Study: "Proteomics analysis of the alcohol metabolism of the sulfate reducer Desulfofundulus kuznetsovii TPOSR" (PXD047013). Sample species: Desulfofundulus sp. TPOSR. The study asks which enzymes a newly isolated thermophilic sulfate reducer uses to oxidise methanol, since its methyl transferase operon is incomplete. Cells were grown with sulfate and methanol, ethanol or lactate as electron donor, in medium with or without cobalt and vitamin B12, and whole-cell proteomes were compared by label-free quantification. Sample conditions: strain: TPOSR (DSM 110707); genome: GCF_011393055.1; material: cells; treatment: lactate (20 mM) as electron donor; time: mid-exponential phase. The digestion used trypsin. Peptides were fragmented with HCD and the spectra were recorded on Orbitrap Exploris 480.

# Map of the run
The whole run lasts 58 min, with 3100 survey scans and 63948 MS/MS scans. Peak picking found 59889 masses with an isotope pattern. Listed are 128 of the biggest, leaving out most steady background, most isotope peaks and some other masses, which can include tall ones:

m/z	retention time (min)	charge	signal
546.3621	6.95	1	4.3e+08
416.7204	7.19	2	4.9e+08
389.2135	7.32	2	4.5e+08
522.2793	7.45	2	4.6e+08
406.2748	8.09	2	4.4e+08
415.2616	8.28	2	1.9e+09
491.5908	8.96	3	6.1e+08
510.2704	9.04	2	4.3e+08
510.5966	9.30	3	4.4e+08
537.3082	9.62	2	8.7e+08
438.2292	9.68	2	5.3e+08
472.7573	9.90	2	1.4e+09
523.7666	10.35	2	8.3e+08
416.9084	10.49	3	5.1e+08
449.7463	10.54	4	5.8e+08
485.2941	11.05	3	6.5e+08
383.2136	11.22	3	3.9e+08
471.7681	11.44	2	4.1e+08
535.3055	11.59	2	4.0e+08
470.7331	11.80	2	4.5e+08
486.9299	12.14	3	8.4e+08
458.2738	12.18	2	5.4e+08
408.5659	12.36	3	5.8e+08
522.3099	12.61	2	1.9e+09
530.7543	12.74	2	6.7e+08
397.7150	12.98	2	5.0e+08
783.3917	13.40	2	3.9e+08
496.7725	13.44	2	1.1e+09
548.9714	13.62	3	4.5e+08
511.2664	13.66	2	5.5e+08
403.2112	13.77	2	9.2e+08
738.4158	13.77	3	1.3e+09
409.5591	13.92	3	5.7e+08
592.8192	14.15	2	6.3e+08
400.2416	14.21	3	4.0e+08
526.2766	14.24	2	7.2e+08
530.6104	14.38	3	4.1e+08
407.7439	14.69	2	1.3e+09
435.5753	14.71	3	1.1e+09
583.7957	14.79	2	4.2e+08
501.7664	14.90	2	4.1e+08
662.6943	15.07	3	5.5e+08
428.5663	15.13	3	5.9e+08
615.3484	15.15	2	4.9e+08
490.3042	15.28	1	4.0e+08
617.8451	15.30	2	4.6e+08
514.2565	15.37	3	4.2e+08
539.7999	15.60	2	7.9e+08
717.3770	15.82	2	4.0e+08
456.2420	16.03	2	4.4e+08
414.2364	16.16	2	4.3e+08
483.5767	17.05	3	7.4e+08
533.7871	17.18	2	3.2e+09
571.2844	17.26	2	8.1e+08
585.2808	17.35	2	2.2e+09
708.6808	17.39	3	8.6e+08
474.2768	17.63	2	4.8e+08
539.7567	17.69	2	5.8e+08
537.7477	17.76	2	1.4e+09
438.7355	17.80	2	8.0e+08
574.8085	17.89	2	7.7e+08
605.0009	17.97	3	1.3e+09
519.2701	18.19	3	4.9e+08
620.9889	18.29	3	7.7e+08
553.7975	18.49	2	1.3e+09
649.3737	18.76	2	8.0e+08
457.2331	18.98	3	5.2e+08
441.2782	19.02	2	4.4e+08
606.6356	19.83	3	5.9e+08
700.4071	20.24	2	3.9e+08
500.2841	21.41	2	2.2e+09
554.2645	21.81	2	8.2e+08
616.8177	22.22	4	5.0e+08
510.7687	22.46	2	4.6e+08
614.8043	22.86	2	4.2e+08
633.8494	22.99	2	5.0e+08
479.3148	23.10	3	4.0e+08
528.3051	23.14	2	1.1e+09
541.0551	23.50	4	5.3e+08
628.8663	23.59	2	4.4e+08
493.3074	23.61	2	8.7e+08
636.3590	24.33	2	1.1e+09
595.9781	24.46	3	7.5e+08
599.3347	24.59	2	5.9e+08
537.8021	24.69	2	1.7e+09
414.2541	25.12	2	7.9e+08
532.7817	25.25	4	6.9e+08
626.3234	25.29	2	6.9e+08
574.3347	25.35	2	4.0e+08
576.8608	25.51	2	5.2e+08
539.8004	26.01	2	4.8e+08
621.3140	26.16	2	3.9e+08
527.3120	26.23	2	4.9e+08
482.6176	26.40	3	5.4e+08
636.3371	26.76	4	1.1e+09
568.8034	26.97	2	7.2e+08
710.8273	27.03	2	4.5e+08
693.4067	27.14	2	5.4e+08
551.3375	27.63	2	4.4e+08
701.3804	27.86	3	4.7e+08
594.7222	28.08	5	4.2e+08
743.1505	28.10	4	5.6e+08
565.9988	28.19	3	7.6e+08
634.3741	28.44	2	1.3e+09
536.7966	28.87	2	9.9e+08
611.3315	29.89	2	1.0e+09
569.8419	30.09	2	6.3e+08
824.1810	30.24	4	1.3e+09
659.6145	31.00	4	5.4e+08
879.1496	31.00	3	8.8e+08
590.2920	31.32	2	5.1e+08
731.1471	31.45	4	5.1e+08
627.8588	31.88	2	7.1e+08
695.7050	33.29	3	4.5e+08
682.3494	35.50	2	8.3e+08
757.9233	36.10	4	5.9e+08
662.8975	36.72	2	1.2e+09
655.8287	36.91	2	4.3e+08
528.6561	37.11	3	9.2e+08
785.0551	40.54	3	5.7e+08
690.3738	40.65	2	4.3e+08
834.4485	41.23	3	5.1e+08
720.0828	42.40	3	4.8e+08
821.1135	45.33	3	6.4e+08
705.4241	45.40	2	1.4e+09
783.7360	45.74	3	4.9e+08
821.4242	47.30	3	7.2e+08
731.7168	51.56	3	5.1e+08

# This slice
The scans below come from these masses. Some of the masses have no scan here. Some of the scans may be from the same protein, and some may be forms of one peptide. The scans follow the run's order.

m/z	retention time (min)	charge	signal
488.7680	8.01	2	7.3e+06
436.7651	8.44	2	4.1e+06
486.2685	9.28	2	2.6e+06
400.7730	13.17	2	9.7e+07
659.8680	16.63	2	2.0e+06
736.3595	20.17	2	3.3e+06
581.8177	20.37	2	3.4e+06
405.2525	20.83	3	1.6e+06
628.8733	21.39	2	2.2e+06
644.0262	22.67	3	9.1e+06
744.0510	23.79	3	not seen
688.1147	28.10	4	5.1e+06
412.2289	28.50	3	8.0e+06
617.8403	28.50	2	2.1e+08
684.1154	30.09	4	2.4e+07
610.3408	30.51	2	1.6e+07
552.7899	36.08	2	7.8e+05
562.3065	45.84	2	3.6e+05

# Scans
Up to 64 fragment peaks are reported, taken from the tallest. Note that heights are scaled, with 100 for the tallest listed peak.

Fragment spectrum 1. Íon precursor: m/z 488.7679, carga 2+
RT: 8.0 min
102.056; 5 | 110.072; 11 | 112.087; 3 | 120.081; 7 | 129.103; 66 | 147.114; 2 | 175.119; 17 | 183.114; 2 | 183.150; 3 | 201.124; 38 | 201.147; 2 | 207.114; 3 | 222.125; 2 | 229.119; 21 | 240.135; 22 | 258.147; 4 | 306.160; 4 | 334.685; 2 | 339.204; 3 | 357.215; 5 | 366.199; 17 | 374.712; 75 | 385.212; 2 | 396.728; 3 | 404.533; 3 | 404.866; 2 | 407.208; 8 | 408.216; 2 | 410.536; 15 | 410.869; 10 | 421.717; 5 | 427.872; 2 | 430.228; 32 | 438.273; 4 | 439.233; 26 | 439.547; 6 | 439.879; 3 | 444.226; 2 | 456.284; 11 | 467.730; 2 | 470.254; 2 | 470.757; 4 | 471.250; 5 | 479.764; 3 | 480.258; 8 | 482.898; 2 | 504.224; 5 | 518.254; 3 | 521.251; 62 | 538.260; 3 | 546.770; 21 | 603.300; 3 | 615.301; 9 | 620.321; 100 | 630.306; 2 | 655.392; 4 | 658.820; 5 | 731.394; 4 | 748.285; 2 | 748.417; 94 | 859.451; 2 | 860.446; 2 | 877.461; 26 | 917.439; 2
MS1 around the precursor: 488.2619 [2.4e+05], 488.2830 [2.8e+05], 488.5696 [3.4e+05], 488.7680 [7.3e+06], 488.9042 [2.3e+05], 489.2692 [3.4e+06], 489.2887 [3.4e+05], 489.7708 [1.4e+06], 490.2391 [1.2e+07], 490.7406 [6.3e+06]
Call: VEKVNTMR [secure]
Ions assigned:
102.056; 5 "imm(E)" | 110.072; 11 "n/a" | 112.087; 3 "imm(R-NH3)" | 120.081; 7 "n/a" | 129.103; 66 "n/a" | 147.114; 2 "n/a" | 175.119; 17 "y1+" | 183.114; 2 "n/a" | 183.150; 3 "n/a" | 201.124; 38 "a2+" | 201.147; 2 "n/a" | 207.114; 3 "n/a" | 222.125; 2 "n/a" | 229.119; 21 "b2+" | 240.135; 22 "internal EK-H2O" | 258.147; 4 "internal EK" | 306.160; 4 "y2+" | 334.685; 2 "n/a" | 339.204; 3 "b3-H2O+" | 357.215; 5 "b3+" | 366.199; 17 "y6-NH3++" | 374.712; 75 "y6++" | 385.212; 2 "n/a" | 396.728; 3 "n/a" | 404.533; 3 "n/a" | 404.866; 2 "n/a" | 407.208; 8 "y3+" | 408.216; 2 "n/a" | 410.536; 15 "n/a" | 410.869; 10 "n/a" | 421.717; 5 "n/a" | 427.872; 2 "n/a" | 430.228; 32 "y7-H2O++" | 438.273; 4 "b4-H2O+" | 439.233; 26 "y7++" | 439.547; 6 "n/a" | 439.879; 3 "n/a" | 444.226; 2 "n/a" | 456.284; 11 "b4+" | 467.730; 2 "n/a" | 470.254; 2 "n/a" | 470.757; 4 "n/a" | 471.250; 5 "n/a" | 479.764; 3 "prec-H2O++" | 480.258; 8 "prec-NH3++" | 482.898; 2 "n/a" | 504.224; 5 "y4-NH3+" | 518.254; 3 "n/a" | 521.251; 62 "y4+" | 538.260; 3 "n/a" | 546.770; 21 "n/a" | 603.300; 3 "y5-NH3+" | 615.301; 9 "n/a" | 620.321; 100 "y5+" | 630.306; 2 "n/a" | 655.392; 4 "n/a" | 658.820; 5 "n/a" | 731.394; 4 "y6-NH3+" | 748.285; 2 "n/a" | 748.417; 94 "y6+" | 859.451; 2 "y7-H2O+" | 860.446; 2 "n/a" | 877.461; 26 "y7+" | 917.439; 2 "n/a"

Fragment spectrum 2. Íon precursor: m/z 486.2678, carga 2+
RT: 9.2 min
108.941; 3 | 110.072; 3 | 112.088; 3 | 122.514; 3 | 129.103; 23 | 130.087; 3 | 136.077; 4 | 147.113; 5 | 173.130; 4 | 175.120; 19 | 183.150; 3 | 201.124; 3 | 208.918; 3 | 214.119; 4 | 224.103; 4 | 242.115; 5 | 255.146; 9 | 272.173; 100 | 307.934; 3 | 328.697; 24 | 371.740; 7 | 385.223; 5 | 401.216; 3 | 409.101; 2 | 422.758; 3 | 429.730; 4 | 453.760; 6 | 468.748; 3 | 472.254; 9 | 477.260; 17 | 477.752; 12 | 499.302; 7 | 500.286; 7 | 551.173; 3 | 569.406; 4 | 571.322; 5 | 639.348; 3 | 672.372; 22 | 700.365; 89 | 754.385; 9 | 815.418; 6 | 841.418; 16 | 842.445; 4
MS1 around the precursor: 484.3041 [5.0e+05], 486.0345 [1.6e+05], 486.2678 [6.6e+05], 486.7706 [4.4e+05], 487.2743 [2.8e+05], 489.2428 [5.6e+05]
Call: LSDRVEPR [secure]
Ions assigned:
108.941; 3 "n/a" | 110.072; 3 "n/a" | 112.088; 3 "imm(R-NH3)" | 122.514; 3 "n/a" | 129.103; 23 "n/a" | 130.087; 3 "n/a" | 136.077; 4 "n/a" | 147.113; 5 "n/a" | 173.130; 4 "a2+" | 175.120; 19 "y1+" | 183.150; 3 "n/a" | 201.124; 3 "b2+" | 208.918; 3 "n/a" | 214.119; 4 "n/a" | 224.103; 4 "n/a" | 242.115; 5 "n/a" | 255.146; 9 "y2-NH3+" | 272.173; 100 "y2+" | 307.934; 3 "n/a" | 328.697; 24 "y5++" | 371.740; 7 "n/a" | 385.223; 5 "internal RVE" | 401.216; 3 "y3+" | 409.101; 2 "n/a" | 422.758; 3 "n/a" | 429.730; 4 "y7++" | 453.760; 6 "n/a" | 468.748; 3 "n/a" | 472.254; 9 "b4+" | 477.260; 17 "prec-H2O++" | 477.752; 12 "prec-NH3++" | 499.302; 7 "n/a" | 500.286; 7 "y4+" | 551.173; 3 "n/a" | 569.406; 4 "n/a" | 571.322; 5 "b5+" | 639.348; 3 "n/a" | 672.372; 22 "a6+" | 700.365; 89 "b6+" | 754.385; 9 "y6-NH3+" | 815.418; 6 "n/a" | 841.418; 16 "y7-NH3+" | 842.445; 4 "n/a"

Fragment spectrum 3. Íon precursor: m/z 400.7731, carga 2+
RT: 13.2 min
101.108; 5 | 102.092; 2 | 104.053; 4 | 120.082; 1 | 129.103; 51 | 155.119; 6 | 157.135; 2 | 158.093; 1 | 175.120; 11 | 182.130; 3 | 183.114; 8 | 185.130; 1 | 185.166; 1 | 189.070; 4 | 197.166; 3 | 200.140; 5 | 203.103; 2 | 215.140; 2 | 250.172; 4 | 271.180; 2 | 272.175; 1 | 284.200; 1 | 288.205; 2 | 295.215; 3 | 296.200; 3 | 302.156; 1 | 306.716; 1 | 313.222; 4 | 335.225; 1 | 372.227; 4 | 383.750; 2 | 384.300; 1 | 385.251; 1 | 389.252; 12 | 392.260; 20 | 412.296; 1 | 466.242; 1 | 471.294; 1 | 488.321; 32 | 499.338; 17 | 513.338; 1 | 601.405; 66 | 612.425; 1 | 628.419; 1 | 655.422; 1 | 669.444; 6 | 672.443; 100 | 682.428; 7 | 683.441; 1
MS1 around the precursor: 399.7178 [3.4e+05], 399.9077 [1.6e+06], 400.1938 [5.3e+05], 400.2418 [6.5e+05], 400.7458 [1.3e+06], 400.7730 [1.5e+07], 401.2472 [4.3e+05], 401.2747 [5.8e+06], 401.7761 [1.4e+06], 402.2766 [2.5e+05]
Call: KAIVTLR [secure]
Ions assigned:
101.108; 5 "a1+" | 102.092; 2 "n/a" | 104.053; 4 "n/a" | 120.082; 1 "n/a" | 129.103; 51 "n/a" | 155.119; 6 "n/a" | 157.135; 2 "internal AI-CO" | 158.093; 1 "y1-NH3+" | 175.120; 11 "y1+" | 182.130; 3 "b2-H2O+" | 183.114; 8 "b2-NH3+" | 185.130; 1 "internal AI" | 185.166; 1 "n/a" | 189.070; 4 "n/a" | 197.166; 3 "n/a" | 200.140; 5 "b2+" | 203.103; 2 "n/a" | 215.140; 2 "internal TL" | 250.172; 4 "n/a" | 271.180; 2 "y2-NH3+" | 272.175; 1 "n/a" | 284.200; 1 "internal AIV" | 288.205; 2 "y2+" | 295.215; 3 "b3-H2O+" | 296.200; 3 "b3-NH3+" | 302.156; 1 "n/a" | 306.716; 1 "n/a" | 313.222; 4 "b3+" | 335.225; 1 "n/a" | 372.227; 4 "y3-NH3+" | 383.750; 2 "n/a" | 384.300; 1 "a4+" | 385.251; 1 "n/a" | 389.252; 12 "y3+" | 392.260; 20 "prec-NH3++" | 412.296; 1 "b4+" | 466.242; 1 "n/a" | 471.294; 1 "y4-NH3+" | 488.321; 32 "y4+" | 499.338; 17 "n/a" | 513.338; 1 "b5+" | 601.405; 66 "y5+" | 612.425; 1 "n/a" | 628.419; 1 "n/a" | 655.422; 1 "y6-NH3+" | 669.444; 6 "n/a" | 672.443; 100 "y6+" | 682.428; 7 "n/a" | 683.441; 1 "n/a"

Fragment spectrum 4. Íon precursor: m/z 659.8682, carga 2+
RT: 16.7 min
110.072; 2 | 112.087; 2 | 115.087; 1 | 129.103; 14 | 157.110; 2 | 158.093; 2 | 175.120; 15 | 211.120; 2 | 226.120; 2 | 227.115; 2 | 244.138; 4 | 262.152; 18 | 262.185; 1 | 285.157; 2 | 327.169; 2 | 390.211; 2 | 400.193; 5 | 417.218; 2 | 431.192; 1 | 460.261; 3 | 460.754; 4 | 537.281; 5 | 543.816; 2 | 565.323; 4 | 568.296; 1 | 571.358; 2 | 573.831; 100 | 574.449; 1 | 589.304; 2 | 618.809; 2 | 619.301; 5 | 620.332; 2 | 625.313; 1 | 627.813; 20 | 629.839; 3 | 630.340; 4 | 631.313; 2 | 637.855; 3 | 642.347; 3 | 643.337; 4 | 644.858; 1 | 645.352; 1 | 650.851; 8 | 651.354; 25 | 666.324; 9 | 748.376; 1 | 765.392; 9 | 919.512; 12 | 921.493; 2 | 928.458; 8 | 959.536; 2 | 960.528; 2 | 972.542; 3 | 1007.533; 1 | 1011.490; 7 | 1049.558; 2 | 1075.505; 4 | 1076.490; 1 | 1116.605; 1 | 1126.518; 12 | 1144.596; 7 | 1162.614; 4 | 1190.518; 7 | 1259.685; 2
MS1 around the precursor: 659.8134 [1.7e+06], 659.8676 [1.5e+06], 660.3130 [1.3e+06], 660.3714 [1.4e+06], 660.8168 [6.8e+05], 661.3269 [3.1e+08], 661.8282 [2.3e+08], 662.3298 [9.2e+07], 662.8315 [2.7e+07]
Call: RITLSPYQGQR [secure]
Ions assigned:
110.072; 2 "n/a" | 112.087; 2 "imm(R-NH3)" | 115.087; 1 "n/a" | 129.103; 14 "n/a" | 157.110; 2 "y1-H2O+" | 158.093; 2 "y1-NH3+" | 175.120; 15 "y1+" | 211.120; 2 "n/a" | 226.120; 2 "n/a" | 227.115; 2 "n/a" | 244.138; 4 "n/a" | 262.152; 18 "n/a" | 262.185; 1 "n/a" | 285.157; 2 "n/a" | 327.169; 2 "n/a" | 390.211; 2 "n/a" | 400.193; 5 "n/a" | 417.218; 2 "n/a" | 431.192; 1 "n/a" | 460.261; 3 "n/a" | 460.754; 4 "n/a" | 537.281; 5 "n/a" | 543.816; 2 "n/a" | 565.323; 4 "n/a" | 568.296; 1 "n/a" | 571.358; 2 "b5+" | 573.831; 100 "n/a" | 574.449; 1 "n/a" | 589.304; 2 "n/a" | 618.809; 2 "n/a" | 619.301; 5 "n/a" | 620.332; 2 "n/a" | 625.313; 1 "n/a" | 627.813; 20 "n/a" | 629.839; 3 "n/a" | 630.340; 4 "n/a" | 631.313; 2 "n/a" | 637.855; 3 "n/a" | 642.347; 3 "n/a" | 643.337; 4 "n/a" | 644.858; 1 "n/a" | 645.352; 1 "n/a" | 650.851; 8 "n/a" | 651.354; 25 "prec-NH3++" | 666.324; 9 "n/a" | 748.376; 1 "y6+" | 765.392; 9 "n/a" | 919.512; 12 "n/a" | 921.493; 2 "n/a" | 928.458; 8 "n/a" | 959.536; 2 "b8+" | 960.528; 2 "n/a" | 972.542; 3 "n/a" | 1007.533; 1 "n/a" | 1011.490; 7 "n/a" | 1049.558; 2 "n/a" | 1075.505; 4 "n/a" | 1076.490; 1 "n/a" | 1116.605; 1 "n/a" | 1126.518; 12 "n/a" | 1144.596; 7 "n/a" | 1162.614; 4 "y10+" | 1190.518; 7 "n/a" | 1259.685; 2 "n/a"
Likely interfering peptide: KDM(+15.99)YVEFGGTR (2+, m/z 659.81): y4+ 390.211, y5+ 537.281, y6+ 666.324, y7+ 765.392, y8+ 928.458, y10+ 1190.518

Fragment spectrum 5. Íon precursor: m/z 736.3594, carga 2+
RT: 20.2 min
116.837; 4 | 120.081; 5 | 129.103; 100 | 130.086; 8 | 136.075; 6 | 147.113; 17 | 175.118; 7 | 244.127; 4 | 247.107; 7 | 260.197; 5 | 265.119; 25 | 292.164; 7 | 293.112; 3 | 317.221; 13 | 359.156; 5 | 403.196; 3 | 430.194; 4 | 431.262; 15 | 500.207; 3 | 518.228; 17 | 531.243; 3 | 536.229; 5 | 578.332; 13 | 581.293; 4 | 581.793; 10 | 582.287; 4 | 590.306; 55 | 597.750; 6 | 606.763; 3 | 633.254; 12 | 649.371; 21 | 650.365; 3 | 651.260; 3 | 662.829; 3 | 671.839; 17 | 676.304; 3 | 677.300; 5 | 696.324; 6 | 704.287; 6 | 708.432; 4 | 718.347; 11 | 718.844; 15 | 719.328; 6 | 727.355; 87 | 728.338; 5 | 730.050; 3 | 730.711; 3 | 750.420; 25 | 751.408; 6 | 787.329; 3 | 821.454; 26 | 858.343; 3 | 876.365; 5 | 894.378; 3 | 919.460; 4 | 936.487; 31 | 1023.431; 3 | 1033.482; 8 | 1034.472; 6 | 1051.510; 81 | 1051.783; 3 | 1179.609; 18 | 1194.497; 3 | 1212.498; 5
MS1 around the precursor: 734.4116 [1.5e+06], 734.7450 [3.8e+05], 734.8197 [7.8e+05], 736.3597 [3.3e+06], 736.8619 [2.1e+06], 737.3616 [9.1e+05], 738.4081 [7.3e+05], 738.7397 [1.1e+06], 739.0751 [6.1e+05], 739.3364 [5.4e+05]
Call: unknown

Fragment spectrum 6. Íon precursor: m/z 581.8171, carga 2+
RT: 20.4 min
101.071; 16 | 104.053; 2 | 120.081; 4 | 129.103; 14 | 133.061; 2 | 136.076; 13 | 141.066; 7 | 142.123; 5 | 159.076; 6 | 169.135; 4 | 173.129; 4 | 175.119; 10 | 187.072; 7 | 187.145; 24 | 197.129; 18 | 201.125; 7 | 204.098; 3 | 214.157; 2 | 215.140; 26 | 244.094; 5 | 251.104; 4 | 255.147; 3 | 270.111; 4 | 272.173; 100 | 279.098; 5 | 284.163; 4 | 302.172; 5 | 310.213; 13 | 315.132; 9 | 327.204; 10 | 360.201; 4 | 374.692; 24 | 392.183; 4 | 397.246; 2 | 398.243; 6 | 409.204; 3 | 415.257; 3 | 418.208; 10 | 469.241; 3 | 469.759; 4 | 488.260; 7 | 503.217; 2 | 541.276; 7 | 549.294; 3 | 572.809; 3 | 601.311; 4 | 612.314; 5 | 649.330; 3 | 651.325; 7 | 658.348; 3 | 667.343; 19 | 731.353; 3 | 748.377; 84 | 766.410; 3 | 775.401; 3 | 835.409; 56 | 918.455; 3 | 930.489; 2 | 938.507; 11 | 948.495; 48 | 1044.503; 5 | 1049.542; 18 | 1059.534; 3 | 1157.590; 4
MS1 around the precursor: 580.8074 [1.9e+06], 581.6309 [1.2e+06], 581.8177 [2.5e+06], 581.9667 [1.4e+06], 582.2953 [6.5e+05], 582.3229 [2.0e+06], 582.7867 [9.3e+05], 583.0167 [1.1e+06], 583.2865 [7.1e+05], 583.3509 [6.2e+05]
Against scan 4, the neutral mass is about 156.10 Da lighter. Shared peaks include scan 4's y1+ and y6+. Moved by the same mass: scan 4's b5+ to 415.257 (b4+ here).
Call: ITLSPYQGQR [secure]
Ions assigned:
101.071; 16 "imm(Q)" | 104.053; 2 "n/a" | 120.081; 4 "n/a" | 129.103; 14 "n/a" | 133.061; 2 "n/a" | 136.076; 13 "imm(Y)" | 141.066; 7 "n/a" | 142.123; 5 "n/a" | 159.076; 6 "n/a" | 169.135; 4 "n/a" | 173.129; 4 "internal LS-CO" | 175.119; 10 "y1+" | 187.072; 7 "n/a" | 187.145; 24 "a2+" | 197.129; 18 "b2-H2O+" | 201.125; 7 "internal LS" | 204.098; 3 "n/a" | 214.157; 2 "n/a" | 215.140; 26 "b2+" | 244.094; 5 "n/a" | 251.104; 4 "n/a" | 255.147; 3 "n/a" | 270.111; 4 "n/a" | 272.173; 100 "n/a" | 279.098; 5 "n/a" | 284.163; 4 "internal TLS-H2O" | 302.172; 5 "internal TLS" | 310.213; 13 "b3-H2O+" | 315.132; 9 "n/a" | 327.204; 10 "n/a" | 360.201; 4 "y3+" | 374.692; 24 "y6++" | 392.183; 4 "n/a" | 397.246; 2 "b4-H2O+" | 398.243; 6 "n/a" | 409.204; 3 "y7-H2O++" | 415.257; 3 "b4+" | 418.208; 10 "y7++" | 469.241; 3 "n/a" | 469.759; 4 "n/a" | 488.260; 7 "y4+" | 503.217; 2 "n/a" | 541.276; 7 "n/a" | 549.294; 3 "n/a" | 572.809; 3 "prec-H2O++" | 601.311; 4 "n/a" | 612.314; 5 "n/a" | 649.330; 3 "n/a" | 651.325; 7 "y5+" | 658.348; 3 "n/a" | 667.343; 19 "n/a" | 731.353; 3 "y6-NH3+" | 748.377; 84 "y6+" | 766.410; 3 "n/a" | 775.401; 3 "n/a" | 835.409; 56 "y7+" | 918.455; 3 "n/a" | 930.489; 2 "y8-H2O+" | 938.507; 11 "n/a" | 948.495; 48 "y8+" | 1044.503; 5 "n/a" | 1049.542; 18 "y9+" | 1059.534; 3 "n/a" | 1157.590; 4 "n/a"

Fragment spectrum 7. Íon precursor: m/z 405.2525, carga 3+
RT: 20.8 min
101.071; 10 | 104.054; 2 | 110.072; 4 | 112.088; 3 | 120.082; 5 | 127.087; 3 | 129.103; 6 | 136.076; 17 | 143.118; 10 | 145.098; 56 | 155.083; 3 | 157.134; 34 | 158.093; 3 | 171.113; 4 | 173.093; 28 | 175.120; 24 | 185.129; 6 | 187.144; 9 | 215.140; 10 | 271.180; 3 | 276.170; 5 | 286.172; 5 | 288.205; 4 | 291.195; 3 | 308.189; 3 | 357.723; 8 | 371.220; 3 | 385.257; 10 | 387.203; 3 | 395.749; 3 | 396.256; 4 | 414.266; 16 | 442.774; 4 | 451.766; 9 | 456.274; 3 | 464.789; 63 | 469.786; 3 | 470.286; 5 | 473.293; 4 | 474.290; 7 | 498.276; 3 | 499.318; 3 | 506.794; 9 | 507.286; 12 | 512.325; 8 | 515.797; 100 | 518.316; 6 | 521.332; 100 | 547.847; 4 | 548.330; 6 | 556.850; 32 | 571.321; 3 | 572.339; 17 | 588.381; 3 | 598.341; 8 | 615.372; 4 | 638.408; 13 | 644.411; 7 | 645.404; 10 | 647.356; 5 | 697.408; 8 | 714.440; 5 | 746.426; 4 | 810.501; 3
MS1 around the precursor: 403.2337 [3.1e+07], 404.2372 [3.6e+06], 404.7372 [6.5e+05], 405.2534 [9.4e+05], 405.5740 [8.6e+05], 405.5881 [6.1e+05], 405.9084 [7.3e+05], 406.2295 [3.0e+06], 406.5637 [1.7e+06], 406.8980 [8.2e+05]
Call: ATLTLVQVGRR [secure]
Ions assigned:
101.071; 10 "imm(Q)" | 104.054; 2 "n/a" | 110.072; 4 "n/a" | 112.088; 3 "imm(R-NH3)" | 120.082; 5 "n/a" | 127.087; 3 "n/a" | 129.103; 6 "n/a" | 136.076; 17 "n/a" | 143.118; 10 "n/a" | 145.098; 56 "a2+" | 155.083; 3 "b2-H2O+" | 157.134; 34 "n/a" | 158.093; 3 "y1-NH3+" | 171.113; 4 "n/a" | 173.093; 28 "b2+" | 175.120; 24 "y1+" | 185.129; 6 "n/a" | 187.144; 9 "internal TL-CO" | 215.140; 10 "internal TL" | 271.180; 3 "n/a" | 276.170; 5 "n/a" | 286.172; 5 "n/a" | 288.205; 4 "n/a" | 291.195; 3 "n/a" | 308.189; 3 "y5++" | 357.723; 8 "y6++" | 371.220; 3 "y3-NH3+" | 385.257; 10 "n/a" | 387.203; 3 "n/a" | 395.749; 3 "n/a" | 396.256; 4 "n/a" | 414.266; 16 "y7++" | 442.774; 4 "n/a" | 451.766; 9 "n/a" | 456.274; 3 "y8-NH3++" | 464.789; 63 "y8++" | 469.786; 3 "n/a" | 470.286; 5 "y4-NH3+" | 473.293; 4 "n/a" | 474.290; 7 "n/a" | 498.276; 3 "n/a" | 499.318; 3 "n/a" | 506.794; 9 "n/a" | 507.286; 12 "n/a" | 512.325; 8 "y9-H2O++" | 515.797; 100 "n/a" | 518.316; 6 "n/a" | 521.332; 100 "y9++" | 547.847; 4 "n/a" | 548.330; 6 "n/a" | 556.850; 32 "n/a" | 571.321; 3 "n/a" | 572.339; 17 "n/a" | 588.381; 3 "n/a" | 598.341; 8 "y5-NH3+" | 615.372; 4 "y5+" | 638.408; 13 "n/a" | 644.411; 7 "n/a" | 645.404; 10 "n/a" | 647.356; 5 "n/a" | 697.408; 8 "y6-NH3+" | 714.440; 5 "y6+" | 746.426; 4 "n/a" | 810.501; 3 "y7-NH3+"

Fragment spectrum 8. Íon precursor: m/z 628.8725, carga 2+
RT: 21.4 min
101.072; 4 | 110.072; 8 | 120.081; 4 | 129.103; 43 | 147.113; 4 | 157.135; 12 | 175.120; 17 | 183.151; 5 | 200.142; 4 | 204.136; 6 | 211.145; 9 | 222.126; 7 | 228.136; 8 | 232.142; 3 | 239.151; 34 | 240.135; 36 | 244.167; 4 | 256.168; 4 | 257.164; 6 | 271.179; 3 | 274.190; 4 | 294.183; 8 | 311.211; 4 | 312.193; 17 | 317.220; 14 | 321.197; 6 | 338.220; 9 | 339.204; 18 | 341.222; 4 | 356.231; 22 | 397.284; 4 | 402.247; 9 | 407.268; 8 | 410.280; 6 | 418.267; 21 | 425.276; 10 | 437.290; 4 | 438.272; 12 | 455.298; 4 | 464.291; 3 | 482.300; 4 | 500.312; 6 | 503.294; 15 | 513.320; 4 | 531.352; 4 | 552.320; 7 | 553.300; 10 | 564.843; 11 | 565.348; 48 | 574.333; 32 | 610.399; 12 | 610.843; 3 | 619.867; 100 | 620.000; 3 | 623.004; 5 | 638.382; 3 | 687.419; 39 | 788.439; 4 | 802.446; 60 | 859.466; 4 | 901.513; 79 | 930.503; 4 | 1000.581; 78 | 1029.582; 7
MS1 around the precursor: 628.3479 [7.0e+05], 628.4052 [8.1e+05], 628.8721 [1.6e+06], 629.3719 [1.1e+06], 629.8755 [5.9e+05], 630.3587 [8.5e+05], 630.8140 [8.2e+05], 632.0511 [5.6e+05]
Call: QKVVDLATGLGR [secure]
Ions assigned:
101.072; 4 "a1+" | 110.072; 8 "n/a" | 120.081; 4 "n/a" | 129.103; 43 "n/a" | 147.113; 4 "n/a" | 157.135; 12 "n/a" | 175.120; 17 "y1+" | 183.151; 5 "n/a" | 200.142; 4 "n/a" | 204.136; 6 "n/a" | 211.145; 9 "n/a" | 222.126; 7 "n/a" | 228.136; 8 "internal GLG" | 232.142; 3 "y2+" | 239.151; 34 "b2-H2O+" | 240.135; 36 "b2-NH3+" | 244.167; 4 "n/a" | 256.168; 4 "n/a" | 257.164; 6 "b2+" | 271.179; 3 "n/a" | 274.190; 4 "n/a" | 294.183; 8 "n/a" | 311.211; 4 "n/a" | 312.193; 17 "n/a" | 317.220; 14 "n/a" | 321.197; 6 "n/a" | 338.220; 9 "b3-H2O+" | 339.204; 18 "b3-NH3+" | 341.222; 4 "n/a" | 356.231; 22 "b3+" | 397.284; 4 "n/a" | 402.247; 9 "y4+" | 407.268; 8 "n/a" | 410.280; 6 "n/a" | 418.267; 21 "n/a" | 425.276; 10 "n/a" | 437.290; 4 "b4-H2O+" | 438.272; 12 "b4-NH3+" | 455.298; 4 "b4+" | 464.291; 3 "n/a" | 482.300; 4 "n/a" | 500.312; 6 "n/a" | 503.294; 15 "y5+" | 513.320; 4 "n/a" | 531.352; 4 "n/a" | 552.320; 7 "b5-H2O+" | 553.300; 10 "b5-NH3+" | 564.843; 11 "y11++" | 565.348; 48 "n/a" | 574.333; 32 "y6+" | 610.399; 12 "n/a" | 610.843; 3 "n/a" | 619.867; 100 "prec-H2O++" | 620.000; 3 "n/a" | 623.004; 5 "n/a" | 638.382; 3 "n/a" | 687.419; 39 "y7+" | 788.439; 4 "n/a" | 802.446; 60 "y8+" | 859.466; 4 "n/a" | 901.513; 79 "y9+" | 930.503; 4 "n/a" | 1000.581; 78 "y10+" | 1029.582; 7 "n/a"

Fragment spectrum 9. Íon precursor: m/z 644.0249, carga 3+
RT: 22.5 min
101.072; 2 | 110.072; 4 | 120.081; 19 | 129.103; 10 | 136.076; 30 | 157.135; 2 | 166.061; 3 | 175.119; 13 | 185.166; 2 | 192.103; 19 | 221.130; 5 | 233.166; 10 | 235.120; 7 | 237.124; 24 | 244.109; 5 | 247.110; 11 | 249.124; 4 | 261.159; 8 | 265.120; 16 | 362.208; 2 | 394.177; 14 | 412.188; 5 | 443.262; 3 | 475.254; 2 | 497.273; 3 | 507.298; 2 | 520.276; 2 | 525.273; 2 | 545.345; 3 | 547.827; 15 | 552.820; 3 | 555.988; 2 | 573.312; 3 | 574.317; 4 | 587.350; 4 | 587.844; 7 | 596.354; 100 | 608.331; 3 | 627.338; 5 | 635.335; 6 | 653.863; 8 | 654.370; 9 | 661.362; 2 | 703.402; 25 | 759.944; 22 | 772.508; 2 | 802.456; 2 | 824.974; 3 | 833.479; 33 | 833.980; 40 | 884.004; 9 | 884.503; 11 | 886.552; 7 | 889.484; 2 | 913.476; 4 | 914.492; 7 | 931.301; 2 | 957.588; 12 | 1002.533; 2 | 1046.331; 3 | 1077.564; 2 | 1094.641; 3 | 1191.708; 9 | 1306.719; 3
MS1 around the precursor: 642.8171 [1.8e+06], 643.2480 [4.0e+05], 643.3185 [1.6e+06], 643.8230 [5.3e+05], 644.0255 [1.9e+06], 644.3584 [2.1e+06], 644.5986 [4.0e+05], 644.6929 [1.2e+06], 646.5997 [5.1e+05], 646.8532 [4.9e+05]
Call: YTFIVDPHANKVEIK(+27.99)K [favoured]; else YTFIVDPHANK(+27.99)VEIKK [outside chance]; else YTFIVDPHANKVEIKK(+27.99) [outside chance]
Localization is not certain.
Ions assigned for the first candidate:
101.072; 2 "n/a" | 110.072; 4 "imm(H)" | 120.081; 19 "imm(F)" | 129.103; 10 "y1-H2O+" | 136.076; 30 "imm(Y)" | 157.135; 2 "n/a" | 166.061; 3 "n/a" | 175.119; 13 "n/a" | 185.166; 2 "n/a" | 192.103; 19 "n/a" | 221.130; 5 "internal TF-CO" | 233.166; 10 "n/a" | 235.120; 7 "internal PH" | 237.124; 24 "a2+" | 244.109; 5 "n/a" | 247.110; 11 "b2-H2O+" | 249.124; 4 "internal TF" | 261.159; 8 "n/a" | 265.120; 16 "b2+" | 362.208; 2 "n/a" | 394.177; 14 "b3-H2O+" | 412.188; 5 "b3+" | 443.262; 3 "n/a" | 475.254; 2 "n/a" | 497.273; 3 "n/a" | 507.298; 2 "n/a" | 520.276; 2 "n/a" | 525.273; 2 "b4+" | 545.345; 3 "y4+" | 547.827; 15 "y9++" | 552.820; 3 "n/a" | 555.988; 2 "y14+++" | 573.312; 3 "n/a" | 574.317; 4 "n/a" | 587.350; 4 "y10-H2O++" | 587.844; 7 "y10-NH3++" | 596.354; 100 "y10++" | 608.331; 3 "n/a" | 627.338; 5 "n/a" | 635.335; 6 "b11-NH3++" | 653.863; 8 "y11++" | 654.370; 9 "y11++ isotope" | 661.362; 2 "n/a" | 703.402; 25 "y12++" | 759.944; 22 "y13++" | 772.508; 2 "y6+" | 802.456; 2 "n/a" | 824.974; 3 "y14-NH3++" | 833.479; 33 "y14++" | 833.980; 40 "y14++ isotope" | 884.004; 9 "y15++" | 884.503; 11 "y15++ isotope" | 886.552; 7 "y7+" | 889.484; 2 "n/a" | 913.476; 4 "n/a" | 914.492; 7 "n/a" | 931.301; 2 "n/a" | 957.588; 12 "y8+" | 1002.533; 2 "n/a" | 1046.331; 3 "n/a" | 1077.564; 2 "n/a" | 1094.641; 3 "y9+" | 1191.708; 9 "y10+" | 1306.719; 3 "y11+"

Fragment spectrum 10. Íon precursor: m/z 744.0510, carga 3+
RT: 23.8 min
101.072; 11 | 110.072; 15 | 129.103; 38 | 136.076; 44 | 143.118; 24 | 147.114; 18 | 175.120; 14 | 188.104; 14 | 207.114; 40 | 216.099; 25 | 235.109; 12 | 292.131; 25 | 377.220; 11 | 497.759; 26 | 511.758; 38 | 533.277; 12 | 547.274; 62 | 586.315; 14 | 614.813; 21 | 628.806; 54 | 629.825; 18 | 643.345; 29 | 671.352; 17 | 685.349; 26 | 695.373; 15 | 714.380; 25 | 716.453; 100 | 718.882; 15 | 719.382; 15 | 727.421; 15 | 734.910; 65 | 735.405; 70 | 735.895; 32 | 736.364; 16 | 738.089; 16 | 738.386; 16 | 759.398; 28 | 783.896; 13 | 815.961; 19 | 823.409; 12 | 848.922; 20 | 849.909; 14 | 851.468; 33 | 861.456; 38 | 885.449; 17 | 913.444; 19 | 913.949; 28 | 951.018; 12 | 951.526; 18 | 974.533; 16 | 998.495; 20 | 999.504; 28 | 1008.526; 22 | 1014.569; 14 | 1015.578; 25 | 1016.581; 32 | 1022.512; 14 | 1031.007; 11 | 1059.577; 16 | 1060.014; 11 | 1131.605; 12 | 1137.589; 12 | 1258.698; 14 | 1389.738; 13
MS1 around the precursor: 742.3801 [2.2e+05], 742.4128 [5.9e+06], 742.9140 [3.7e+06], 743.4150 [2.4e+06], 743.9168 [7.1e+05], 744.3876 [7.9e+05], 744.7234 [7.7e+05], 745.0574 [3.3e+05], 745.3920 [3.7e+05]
Call: AVEQN(+0.98)RVSHAYLFAGPEGVGK [uncertain]; else AVEQ(+0.98)NRVSHAYLFAGPEGVGK [outside chance]
Localization is not certain.
Ions assigned for the first candidate:
101.072; 11 "imm(Q)" | 110.072; 15 "imm(H)" | 129.103; 38 "y1-H2O+" | 136.076; 44 "imm(Y)" | 143.118; 24 "a2+" | 147.114; 18 "y1+" | 175.120; 14 "n/a" | 188.104; 14 "n/a" | 207.114; 40 "n/a" | 216.099; 25 "n/a" | 235.109; 12 "n/a" | 292.131; 25 "n/a" | 377.220; 11 "n/a" | 497.759; 26 "n/a" | 511.758; 38 "b9++" | 533.277; 12 "n/a" | 547.274; 62 "b10++" | 586.315; 14 "y6+" | 614.813; 21 "n/a" | 628.806; 54 "b11++" | 629.825; 18 "n/a" | 643.345; 29 "y7+" | 671.352; 17 "n/a" | 685.349; 26 "b12++" | 695.373; 15 "n/a" | 714.380; 25 "y8+" | 716.453; 100 "n/a" | 718.882; 15 "n/a" | 719.382; 15 "n/a" | 727.421; 15 "n/a" | 734.910; 65 "n/a" | 735.405; 70 "n/a" | 735.895; 32 "n/a" | 736.364; 16 "n/a" | 738.089; 16 "n/a" | 738.386; 16 "n/a" | 759.398; 28 "n/a" | 783.896; 13 "n/a" | 815.961; 19 "n/a" | 823.409; 12 "n/a" | 848.922; 20 "n/a" | 849.909; 14 "n/a" | 851.468; 33 "n/a" | 861.456; 38 "y9+" | 885.449; 17 "b8+" | 913.444; 19 "n/a" | 913.949; 28 "n/a" | 951.018; 12 "n/a" | 951.526; 18 "n/a" | 974.533; 16 "y10+" | 998.495; 20 "n/a" | 999.504; 28 "n/a" | 1008.526; 22 "n/a" | 1014.569; 14 "n/a" | 1015.578; 25 "n/a" | 1016.581; 32 "n/a" | 1022.512; 14 "b9+" | 1031.007; 11 "n/a" | 1059.577; 16 "n/a" | 1060.014; 11 "n/a" | 1131.605; 12 "n/a" | 1137.589; 12 "y11+" | 1258.698; 14 "n/a" | 1389.738; 13 "n/a"

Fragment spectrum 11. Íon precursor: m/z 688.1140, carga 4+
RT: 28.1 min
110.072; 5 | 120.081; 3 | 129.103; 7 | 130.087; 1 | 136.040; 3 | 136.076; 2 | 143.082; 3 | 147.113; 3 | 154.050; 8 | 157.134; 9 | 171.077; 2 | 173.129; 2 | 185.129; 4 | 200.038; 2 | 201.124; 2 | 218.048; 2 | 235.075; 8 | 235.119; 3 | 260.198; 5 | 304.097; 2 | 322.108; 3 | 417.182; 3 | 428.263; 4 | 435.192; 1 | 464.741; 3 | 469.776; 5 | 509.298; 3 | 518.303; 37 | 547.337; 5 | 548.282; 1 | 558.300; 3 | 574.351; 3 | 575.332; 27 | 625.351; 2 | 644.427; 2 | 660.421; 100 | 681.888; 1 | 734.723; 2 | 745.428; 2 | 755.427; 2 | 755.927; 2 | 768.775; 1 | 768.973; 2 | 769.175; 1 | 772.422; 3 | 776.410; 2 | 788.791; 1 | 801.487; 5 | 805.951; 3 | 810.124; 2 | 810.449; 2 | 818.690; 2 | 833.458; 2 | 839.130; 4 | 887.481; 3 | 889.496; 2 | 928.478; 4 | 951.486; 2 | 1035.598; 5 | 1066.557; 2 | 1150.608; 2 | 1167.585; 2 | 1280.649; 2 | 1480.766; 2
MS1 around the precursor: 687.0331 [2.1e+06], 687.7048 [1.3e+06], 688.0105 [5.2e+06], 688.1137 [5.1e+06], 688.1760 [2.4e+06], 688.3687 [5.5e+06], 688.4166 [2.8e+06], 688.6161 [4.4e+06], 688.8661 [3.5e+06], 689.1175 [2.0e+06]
Call: SM(+15.99)SLLADNKYTFIVDPHANKVEIK [secure]
Ions assigned:
110.072; 5 "imm(H)" | 120.081; 3 "imm(F)" | 129.103; 7 "y1-H2O+" | 130.087; 1 "y1-NH3+" | 136.040; 3 "n/a" | 136.076; 2 "imm(Y)" | 143.082; 3 "n/a" | 147.113; 3 "y1+" | 154.050; 8 "n/a" | 157.134; 9 "n/a" | 171.077; 2 "b2-CH4SO+" | 173.129; 2 "n/a" | 185.129; 4 "n/a" | 200.038; 2 "n/a" | 201.124; 2 "n/a" | 218.048; 2 "n/a" | 235.075; 8 "b2+" | 235.119; 3 "n/a" | 260.198; 5 "y2+" | 304.097; 2 "b3-H2O+" | 322.108; 3 "b3+" | 417.182; 3 "b4-H2O+" | 428.263; 4 "n/a" | 435.192; 1 "b4+" | 464.741; 3 "n/a" | 469.776; 5 "y8++" | 509.298; 3 "y9-H2O++" | 518.303; 37 "y9++" | 547.337; 5 "n/a" | 548.282; 1 "b5+" | 558.300; 3 "n/a" | 574.351; 3 "n/a" | 575.332; 27 "n/a" | 625.351; 2 "y11++" | 644.427; 2 "n/a" | 660.421; 100 "n/a" | 681.888; 1 "y12++" | 734.723; 2 "y19+++" | 745.428; 2 "n/a" | 755.427; 2 "y13++" | 755.927; 2 "y13++ isotope" | 768.775; 1 "n/a" | 768.973; 2 "n/a" | 769.175; 1 "n/a" | 772.422; 3 "y20+++" | 776.410; 2 "n/a" | 788.791; 1 "n/a" | 801.487; 5 "y7+" | 805.951; 3 "y14++" | 810.124; 2 "y21+++" | 810.449; 2 "n/a" | 818.690; 2 "n/a" | 833.458; 2 "n/a" | 839.130; 4 "y22+++" | 887.481; 3 "y15++" | 889.496; 2 "n/a" | 928.478; 4 "n/a" | 951.486; 2 "n/a" | 1035.598; 5 "y9+" | 1066.557; 2 "n/a" | 1150.608; 2 "n/a" | 1167.585; 2 "n/a" | 1280.649; 2 "n/a" | 1480.766; 2 "n/a"

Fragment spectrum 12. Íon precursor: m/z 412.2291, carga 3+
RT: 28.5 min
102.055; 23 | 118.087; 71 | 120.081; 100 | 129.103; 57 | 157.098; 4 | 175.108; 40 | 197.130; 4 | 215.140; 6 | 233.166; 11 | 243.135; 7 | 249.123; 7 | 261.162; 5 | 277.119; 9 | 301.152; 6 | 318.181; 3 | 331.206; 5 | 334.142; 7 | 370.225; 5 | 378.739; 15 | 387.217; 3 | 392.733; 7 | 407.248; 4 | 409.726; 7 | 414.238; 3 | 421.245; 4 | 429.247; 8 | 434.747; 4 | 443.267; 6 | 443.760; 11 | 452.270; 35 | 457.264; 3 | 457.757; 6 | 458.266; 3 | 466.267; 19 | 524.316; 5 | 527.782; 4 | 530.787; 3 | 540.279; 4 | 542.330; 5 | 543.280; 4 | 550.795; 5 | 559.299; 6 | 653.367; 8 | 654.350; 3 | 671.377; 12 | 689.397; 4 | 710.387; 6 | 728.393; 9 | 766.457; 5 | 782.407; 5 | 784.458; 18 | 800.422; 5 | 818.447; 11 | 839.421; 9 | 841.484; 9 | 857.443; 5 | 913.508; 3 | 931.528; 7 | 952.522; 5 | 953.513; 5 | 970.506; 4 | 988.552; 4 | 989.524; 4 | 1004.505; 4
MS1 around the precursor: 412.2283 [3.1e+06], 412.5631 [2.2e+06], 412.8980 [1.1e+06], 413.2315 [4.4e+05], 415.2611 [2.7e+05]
Call: KGDKIELFEGV [secure]
Ions assigned:
102.055; 23 "imm(E)" | 118.087; 71 "y1+" | 120.081; 100 "imm(F)" | 129.103; 57 "n/a" | 157.098; 4 "y2-H2O+" | 175.108; 40 "y2+" | 197.130; 4 "n/a" | 215.140; 6 "internal IE-CO" | 233.166; 11 "internal LF-CO" | 243.135; 7 "internal IE" | 249.123; 7 "internal FE-CO" | 261.162; 5 "internal LF" | 277.119; 9 "internal FE" | 301.152; 6 "b3+" | 318.181; 3 "n/a" | 331.206; 5 "n/a" | 334.142; 7 "internal FEG" | 370.225; 5 "n/a" | 378.739; 15 "n/a" | 387.217; 3 "n/a" | 392.733; 7 "b7++" | 407.248; 4 "n/a" | 409.726; 7 "n/a" | 414.238; 3 "internal GDKI" | 421.245; 4 "n/a" | 429.247; 8 "b4+" | 434.747; 4 "n/a" | 443.267; 6 "n/a" | 443.760; 11 "n/a" | 452.270; 35 "n/a" | 457.264; 3 "b8-H2O++" | 457.757; 6 "b8-NH3++" | 458.266; 3 "n/a" | 466.267; 19 "b8++" | 524.316; 5 "b5-H2O+" | 527.782; 4 "n/a" | 530.787; 3 "b9++" | 540.279; 4 "n/a" | 542.330; 5 "b5+" | 543.280; 4 "n/a" | 550.795; 5 "n/a" | 559.299; 6 "b10++" | 653.367; 8 "b6-H2O+" | 654.350; 3 "b6-NH3+" | 671.377; 12 "b6+" | 689.397; 4 "n/a" | 710.387; 6 "n/a" | 728.393; 9 "n/a" | 766.457; 5 "n/a" | 782.407; 5 "n/a" | 784.458; 18 "b7+" | 800.422; 5 "n/a" | 818.447; 11 "n/a" | 839.421; 9 "n/a" | 841.484; 9 "n/a" | 857.443; 5 "n/a" | 913.508; 3 "n/a" | 931.528; 7 "b8+" | 952.522; 5 "n/a" | 953.513; 5 "n/a" | 970.506; 4 "n/a" | 988.552; 4 "n/a" | 989.524; 4 "n/a" | 1004.505; 4 "n/a"

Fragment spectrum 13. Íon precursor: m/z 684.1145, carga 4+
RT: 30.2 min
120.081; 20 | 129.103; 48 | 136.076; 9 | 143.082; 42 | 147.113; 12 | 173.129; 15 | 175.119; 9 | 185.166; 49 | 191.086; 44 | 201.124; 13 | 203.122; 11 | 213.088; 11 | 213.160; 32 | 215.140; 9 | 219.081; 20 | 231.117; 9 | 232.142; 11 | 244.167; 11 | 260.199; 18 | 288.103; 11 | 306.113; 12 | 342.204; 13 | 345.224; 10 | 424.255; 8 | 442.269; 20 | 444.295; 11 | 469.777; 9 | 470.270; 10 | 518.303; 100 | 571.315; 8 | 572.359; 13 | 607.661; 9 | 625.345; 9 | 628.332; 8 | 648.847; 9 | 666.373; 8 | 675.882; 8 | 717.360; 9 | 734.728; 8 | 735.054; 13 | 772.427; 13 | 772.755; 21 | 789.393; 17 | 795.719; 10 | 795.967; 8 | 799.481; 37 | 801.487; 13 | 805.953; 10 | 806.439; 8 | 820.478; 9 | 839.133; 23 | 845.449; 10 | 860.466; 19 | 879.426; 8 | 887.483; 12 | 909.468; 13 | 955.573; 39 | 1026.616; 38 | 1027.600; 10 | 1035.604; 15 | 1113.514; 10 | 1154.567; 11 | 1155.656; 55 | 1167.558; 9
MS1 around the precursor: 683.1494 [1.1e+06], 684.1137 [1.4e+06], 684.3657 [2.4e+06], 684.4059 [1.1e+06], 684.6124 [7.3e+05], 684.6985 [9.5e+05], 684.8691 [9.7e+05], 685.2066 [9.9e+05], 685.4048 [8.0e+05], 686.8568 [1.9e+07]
Against scan 11, this peptide measures about 16.00 Da lighter. Recurring here: scan 11's y9+, y9++, y11++, y14++, y15++, y19+++, y20+++ and y22+++. Moved by the same mass: that scan's b2+ to 219.081, b3+ to 306.113.
Call: SMSLLADNKYTFIVDPHANKVEIK [secure]
Ions assigned:
120.081; 20 "imm(F)" | 129.103; 48 "y1-H2O+" | 136.076; 9 "imm(Y)" | 143.082; 42 "n/a" | 147.113; 12 "y1+" | 173.129; 15 "n/a" | 175.119; 9 "n/a" | 185.166; 49 "n/a" | 191.086; 44 "a2+" | 201.124; 13 "n/a" | 203.122; 11 "n/a" | 213.088; 11 "n/a" | 213.160; 32 "n/a" | 215.140; 9 "n/a" | 219.081; 20 "b2+" | 231.117; 9 "n/a" | 232.142; 11 "n/a" | 244.167; 11 "n/a" | 260.199; 18 "y2+" | 288.103; 11 "b3-H2O+" | 306.113; 12 "b3+" | 342.204; 13 "n/a" | 345.224; 10 "n/a" | 424.255; 8 "n/a" | 442.269; 20 "n/a" | 444.295; 11 "n/a" | 469.777; 9 "y8++" | 470.270; 10 "n/a" | 518.303; 100 "y9++" | 571.315; 8 "n/a" | 572.359; 13 "n/a" | 607.661; 9 "n/a" | 625.345; 9 "y11++" | 628.332; 8 "n/a" | 648.847; 9 "n/a" | 666.373; 8 "n/a" | 675.882; 8 "n/a" | 717.360; 9 "n/a" | 734.728; 8 "y19+++" | 735.054; 13 "n/a" | 772.427; 13 "y20+++" | 772.755; 21 "y20+++ isotope" | 789.393; 17 "n/a" | 795.719; 10 "n/a" | 795.967; 8 "n/a" | 799.481; 37 "n/a" | 801.487; 13 "y7+" | 805.953; 10 "y14++" | 806.439; 8 "n/a" | 820.478; 9 "n/a" | 839.133; 23 "y22+++" | 845.449; 10 "n/a" | 860.466; 19 "n/a" | 879.426; 8 "n/a" | 887.483; 12 "y15++" | 909.468; 13 "n/a" | 955.573; 39 "n/a" | 1026.616; 38 "n/a" | 1027.600; 10 "n/a" | 1035.604; 15 "y9+" | 1113.514; 10 "n/a" | 1154.567; 11 "n/a" | 1155.656; 55 "n/a" | 1167.558; 9 "n/a"
Likely interfering peptide: VIEAGVNLQVIGR (2+, m/z 684.41): y1+ 175.119, b2+ 213.160, y2+ 232.142, b3+ 342.204, y3+ 345.224, y4+ 444.295, y5+ 572.359, y7+ 799.481, y9+ 955.573, y10+ 1026.616, y11+ 1155.656

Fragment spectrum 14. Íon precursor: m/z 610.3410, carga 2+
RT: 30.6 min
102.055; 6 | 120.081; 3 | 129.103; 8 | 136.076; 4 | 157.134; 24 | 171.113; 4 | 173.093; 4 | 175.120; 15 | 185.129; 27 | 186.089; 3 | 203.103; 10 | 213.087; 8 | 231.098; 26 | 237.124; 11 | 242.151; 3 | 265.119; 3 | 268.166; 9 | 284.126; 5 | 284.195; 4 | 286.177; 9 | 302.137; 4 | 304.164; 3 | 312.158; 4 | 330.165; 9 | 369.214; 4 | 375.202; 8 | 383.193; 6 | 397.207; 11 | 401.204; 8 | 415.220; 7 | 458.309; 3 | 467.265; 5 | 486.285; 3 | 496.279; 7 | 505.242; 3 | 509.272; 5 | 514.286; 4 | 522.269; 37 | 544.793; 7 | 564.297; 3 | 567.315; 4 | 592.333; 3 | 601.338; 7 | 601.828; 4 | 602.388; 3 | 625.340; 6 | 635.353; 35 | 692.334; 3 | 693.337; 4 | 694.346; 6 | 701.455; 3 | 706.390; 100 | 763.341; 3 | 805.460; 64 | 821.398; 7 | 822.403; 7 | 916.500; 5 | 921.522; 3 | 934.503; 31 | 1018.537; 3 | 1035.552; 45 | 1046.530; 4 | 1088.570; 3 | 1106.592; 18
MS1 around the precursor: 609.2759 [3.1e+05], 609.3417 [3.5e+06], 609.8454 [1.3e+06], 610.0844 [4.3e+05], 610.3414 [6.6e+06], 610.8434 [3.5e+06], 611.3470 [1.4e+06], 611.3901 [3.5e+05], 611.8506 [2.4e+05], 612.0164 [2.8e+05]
Call: LATEVAIFAER [secure]
Ions assigned:
102.055; 6 "imm(E)" | 120.081; 3 "imm(F)" | 129.103; 8 "n/a" | 136.076; 4 "n/a" | 157.134; 24 "a2+" | 171.113; 4 "internal VA" | 173.093; 4 "internal AT" | 175.120; 15 "y1+" | 185.129; 27 "b2+" | 186.089; 3 "n/a" | 203.103; 10 "internal TE-CO" | 213.087; 8 "internal TE-H2O" | 231.098; 26 "internal TE" | 237.124; 11 "n/a" | 242.151; 3 "n/a" | 265.119; 3 "n/a" | 268.166; 9 "b3-H2O+" | 284.126; 5 "internal ATE-H2O" | 284.195; 4 "n/a" | 286.177; 9 "b3+" | 302.137; 4 "internal ATE" | 304.164; 3 "y2+" | 312.158; 4 "internal TEV-H2O" | 330.165; 9 "internal TEV" | 369.214; 4 "n/a" | 375.202; 8 "y3+" | 383.193; 6 "n/a" | 397.207; 11 "b4-H2O+" | 401.204; 8 "internal ATEV" | 415.220; 7 "b4+" | 458.309; 3 "n/a" | 467.265; 5 "n/a" | 486.285; 3 "n/a" | 496.279; 7 "b5-H2O+" | 505.242; 3 "y4-NH3+" | 509.272; 5 "y9-H2O++" | 514.286; 4 "b5+" | 522.269; 37 "y4+" | 544.793; 7 "y10-H2O++" | 564.297; 3 "n/a" | 567.315; 4 "b6-H2O+" | 592.333; 3 "n/a" | 601.338; 7 "prec-H2O++" | 601.828; 4 "prec-NH3++" | 602.388; 3 "n/a" | 625.340; 6 "n/a" | 635.353; 35 "y5+" | 692.334; 3 "n/a" | 693.337; 4 "n/a" | 694.346; 6 "n/a" | 701.455; 3 "n/a" | 706.390; 100 "y6+" | 763.341; 3 "n/a" | 805.460; 64 "y7+" | 821.398; 7 "n/a" | 822.403; 7 "n/a" | 916.500; 5 "n/a" | 921.522; 3 "n/a" | 934.503; 31 "y8+" | 1018.537; 3 "n/a" | 1035.552; 45 "y9+" | 1046.530; 4 "n/a" | 1088.570; 3 "y10-H2O+" | 1106.592; 18 "y10+"

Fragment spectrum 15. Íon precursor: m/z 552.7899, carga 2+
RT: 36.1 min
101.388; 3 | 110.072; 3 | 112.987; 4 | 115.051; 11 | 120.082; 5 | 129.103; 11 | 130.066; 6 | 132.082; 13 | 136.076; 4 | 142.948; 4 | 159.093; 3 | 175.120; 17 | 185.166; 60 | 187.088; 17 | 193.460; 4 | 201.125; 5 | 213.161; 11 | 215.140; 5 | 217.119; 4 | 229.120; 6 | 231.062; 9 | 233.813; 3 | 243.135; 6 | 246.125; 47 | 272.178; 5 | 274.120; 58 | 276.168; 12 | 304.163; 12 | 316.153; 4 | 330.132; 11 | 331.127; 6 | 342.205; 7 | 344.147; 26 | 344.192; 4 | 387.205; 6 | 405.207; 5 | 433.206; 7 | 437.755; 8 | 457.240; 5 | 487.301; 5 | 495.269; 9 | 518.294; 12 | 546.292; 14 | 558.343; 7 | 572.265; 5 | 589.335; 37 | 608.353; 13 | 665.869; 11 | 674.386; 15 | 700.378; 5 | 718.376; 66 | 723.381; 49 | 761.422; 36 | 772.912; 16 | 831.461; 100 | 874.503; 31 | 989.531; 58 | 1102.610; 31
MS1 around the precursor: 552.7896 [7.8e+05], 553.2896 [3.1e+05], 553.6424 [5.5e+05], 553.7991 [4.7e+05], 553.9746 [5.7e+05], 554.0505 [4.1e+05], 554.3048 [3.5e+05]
Call: SWLEALETR [secure]
Ions assigned:
101.388; 3 "n/a" | 110.072; 3 "n/a" | 112.987; 4 "n/a" | 115.051; 11 "n/a" | 120.082; 5 "n/a" | 129.103; 11 "n/a" | 130.066; 6 "n/a" | 132.082; 13 "n/a" | 136.076; 4 "n/a" | 142.948; 4 "n/a" | 159.093; 3 "imm(W)" | 175.120; 17 "y1+" | 185.166; 60 "n/a" | 187.088; 17 "n/a" | 193.460; 4 "n/a" | 201.125; 5 "n/a" | 213.161; 11 "n/a" | 215.140; 5 "n/a" | 217.119; 4 "n/a" | 229.120; 6 "n/a" | 231.062; 9 "n/a" | 233.813; 3 "n/a" | 243.135; 6 "n/a" | 246.125; 47 "a2+" | 272.178; 5 "n/a" | 274.120; 58 "b2+" | 276.168; 12 "y2+" | 304.163; 12 "n/a" | 316.153; 4 "n/a" | 330.132; 11 "n/a" | 331.127; 6 "n/a" | 342.205; 7 "n/a" | 344.147; 26 "n/a" | 344.192; 4 "n/a" | 387.205; 6 "b3+" | 405.207; 5 "y3+" | 433.206; 7 "n/a" | 437.755; 8 "n/a" | 457.240; 5 "n/a" | 487.301; 5 "n/a" | 495.269; 9 "n/a" | 518.294; 12 "y4+" | 546.292; 14 "n/a" | 558.343; 7 "n/a" | 572.265; 5 "n/a" | 589.335; 37 "y5+" | 608.353; 13 "n/a" | 665.869; 11 "n/a" | 674.386; 15 "n/a" | 700.378; 5 "n/a" | 718.376; 66 "y6+" | 723.381; 49 "n/a" | 761.422; 36 "n/a" | 772.912; 16 "n/a" | 831.461; 100 "y7+" | 874.503; 31 "n/a" | 989.531; 58 "n/a" | 1102.610; 31 "n/a"

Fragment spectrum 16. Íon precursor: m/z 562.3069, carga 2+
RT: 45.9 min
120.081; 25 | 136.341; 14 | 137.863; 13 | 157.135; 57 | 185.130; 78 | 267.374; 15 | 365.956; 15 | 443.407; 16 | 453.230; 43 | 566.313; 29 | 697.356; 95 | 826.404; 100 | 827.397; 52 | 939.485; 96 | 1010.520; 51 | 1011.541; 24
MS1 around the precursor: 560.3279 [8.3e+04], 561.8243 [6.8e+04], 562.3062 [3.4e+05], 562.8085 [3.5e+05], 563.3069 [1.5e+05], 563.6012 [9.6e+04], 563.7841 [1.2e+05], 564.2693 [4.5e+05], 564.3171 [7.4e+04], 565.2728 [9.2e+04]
Call: LALEMLFMR [secure]
Ions assigned:
120.081; 25 "imm(F)" | 136.341; 14 "n/a" | 137.863; 13 "n/a" | 157.135; 57 "a2+" | 185.130; 78 "b2+" | 267.374; 15 "n/a" | 365.956; 15 "n/a" | 443.407; 16 "n/a" | 453.230; 43 "y3+" | 566.313; 29 "y4+" | 697.356; 95 "y5+" | 826.404; 100 "y6+" | 827.397; 52 "n/a" | 939.485; 96 "y7+" | 1010.520; 51 "y8+" | 1011.541; 24 "n/a"

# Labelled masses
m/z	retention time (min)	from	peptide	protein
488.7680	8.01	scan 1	VEKVNTMR	rplW
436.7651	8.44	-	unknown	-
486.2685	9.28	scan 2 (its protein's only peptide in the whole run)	LSDRVEPR	MFS transporter (A0A6N7IMK9) (rests on one peptide)
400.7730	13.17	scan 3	KAIVTLR	rplW
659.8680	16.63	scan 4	RITLSPYQGQR	DNA polymerase III subunit delta' (A0A1M6HUX1)
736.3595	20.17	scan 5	unknown	-
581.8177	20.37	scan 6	ITLSPYQGQR	DNA polymerase III subunit delta' (A0A1M6HUX1)
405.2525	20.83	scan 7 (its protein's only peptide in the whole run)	ATLTLVQVGRR	fliO (rests on one peptide)
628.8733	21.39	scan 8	QKVVDLATGLGR	DNA polymerase III subunit delta' (A0A1M6HUX1)
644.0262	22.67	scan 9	YTFIVDPHANKVEIK(+27.99)K (site uncertain)	rplW
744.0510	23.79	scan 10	AVEQN(+0.98)RVSHAYLFAGPEGVGK (site uncertain)	DNA polymerase III subunit delta' (A0A1M6HUX1)
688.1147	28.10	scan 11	SM(+15.99)SLLADNKYTFIVDPHANKVEIK	rplW
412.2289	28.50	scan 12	KGDKIELFEGV	rplW
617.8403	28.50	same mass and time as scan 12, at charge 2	KGDKIELFEGV	rplW
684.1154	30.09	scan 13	SMSLLADNKYTFIVDPHANKVEIK	rplW
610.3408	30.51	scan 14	LATEVAIFAER	TIGR00255 family protein (A0A1M6BQM2)
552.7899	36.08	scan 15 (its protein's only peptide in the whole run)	SWLEALETR	Phenolic acid decarboxylase (A0A1M6F8D0) (rests on one peptide)
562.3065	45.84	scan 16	LALEMLFMR	DNA polymerase III subunit delta' (A0A1M6HUX1)

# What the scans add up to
- Scans 1, 3, 9, 11, 12 and 13: 5 peptides of Large ribosomal subunit protein uL23 (rplW, A0A1M6G810, Desulfofundulus thermosubterraneus). These scans cover residues 17-41, 51-58 and 78-95 of its 95 residues.
- Scans 4, 6, 8, 10 and 16: 5 peptides of DNA polymerase III subunit delta' (SAMN02745219_02107, A0A1M6HUX1, Desulfofundulus thermosubterraneus). These scans cover residues 19-39, 99-109, 216-227 and 316-324 of its 329 residues.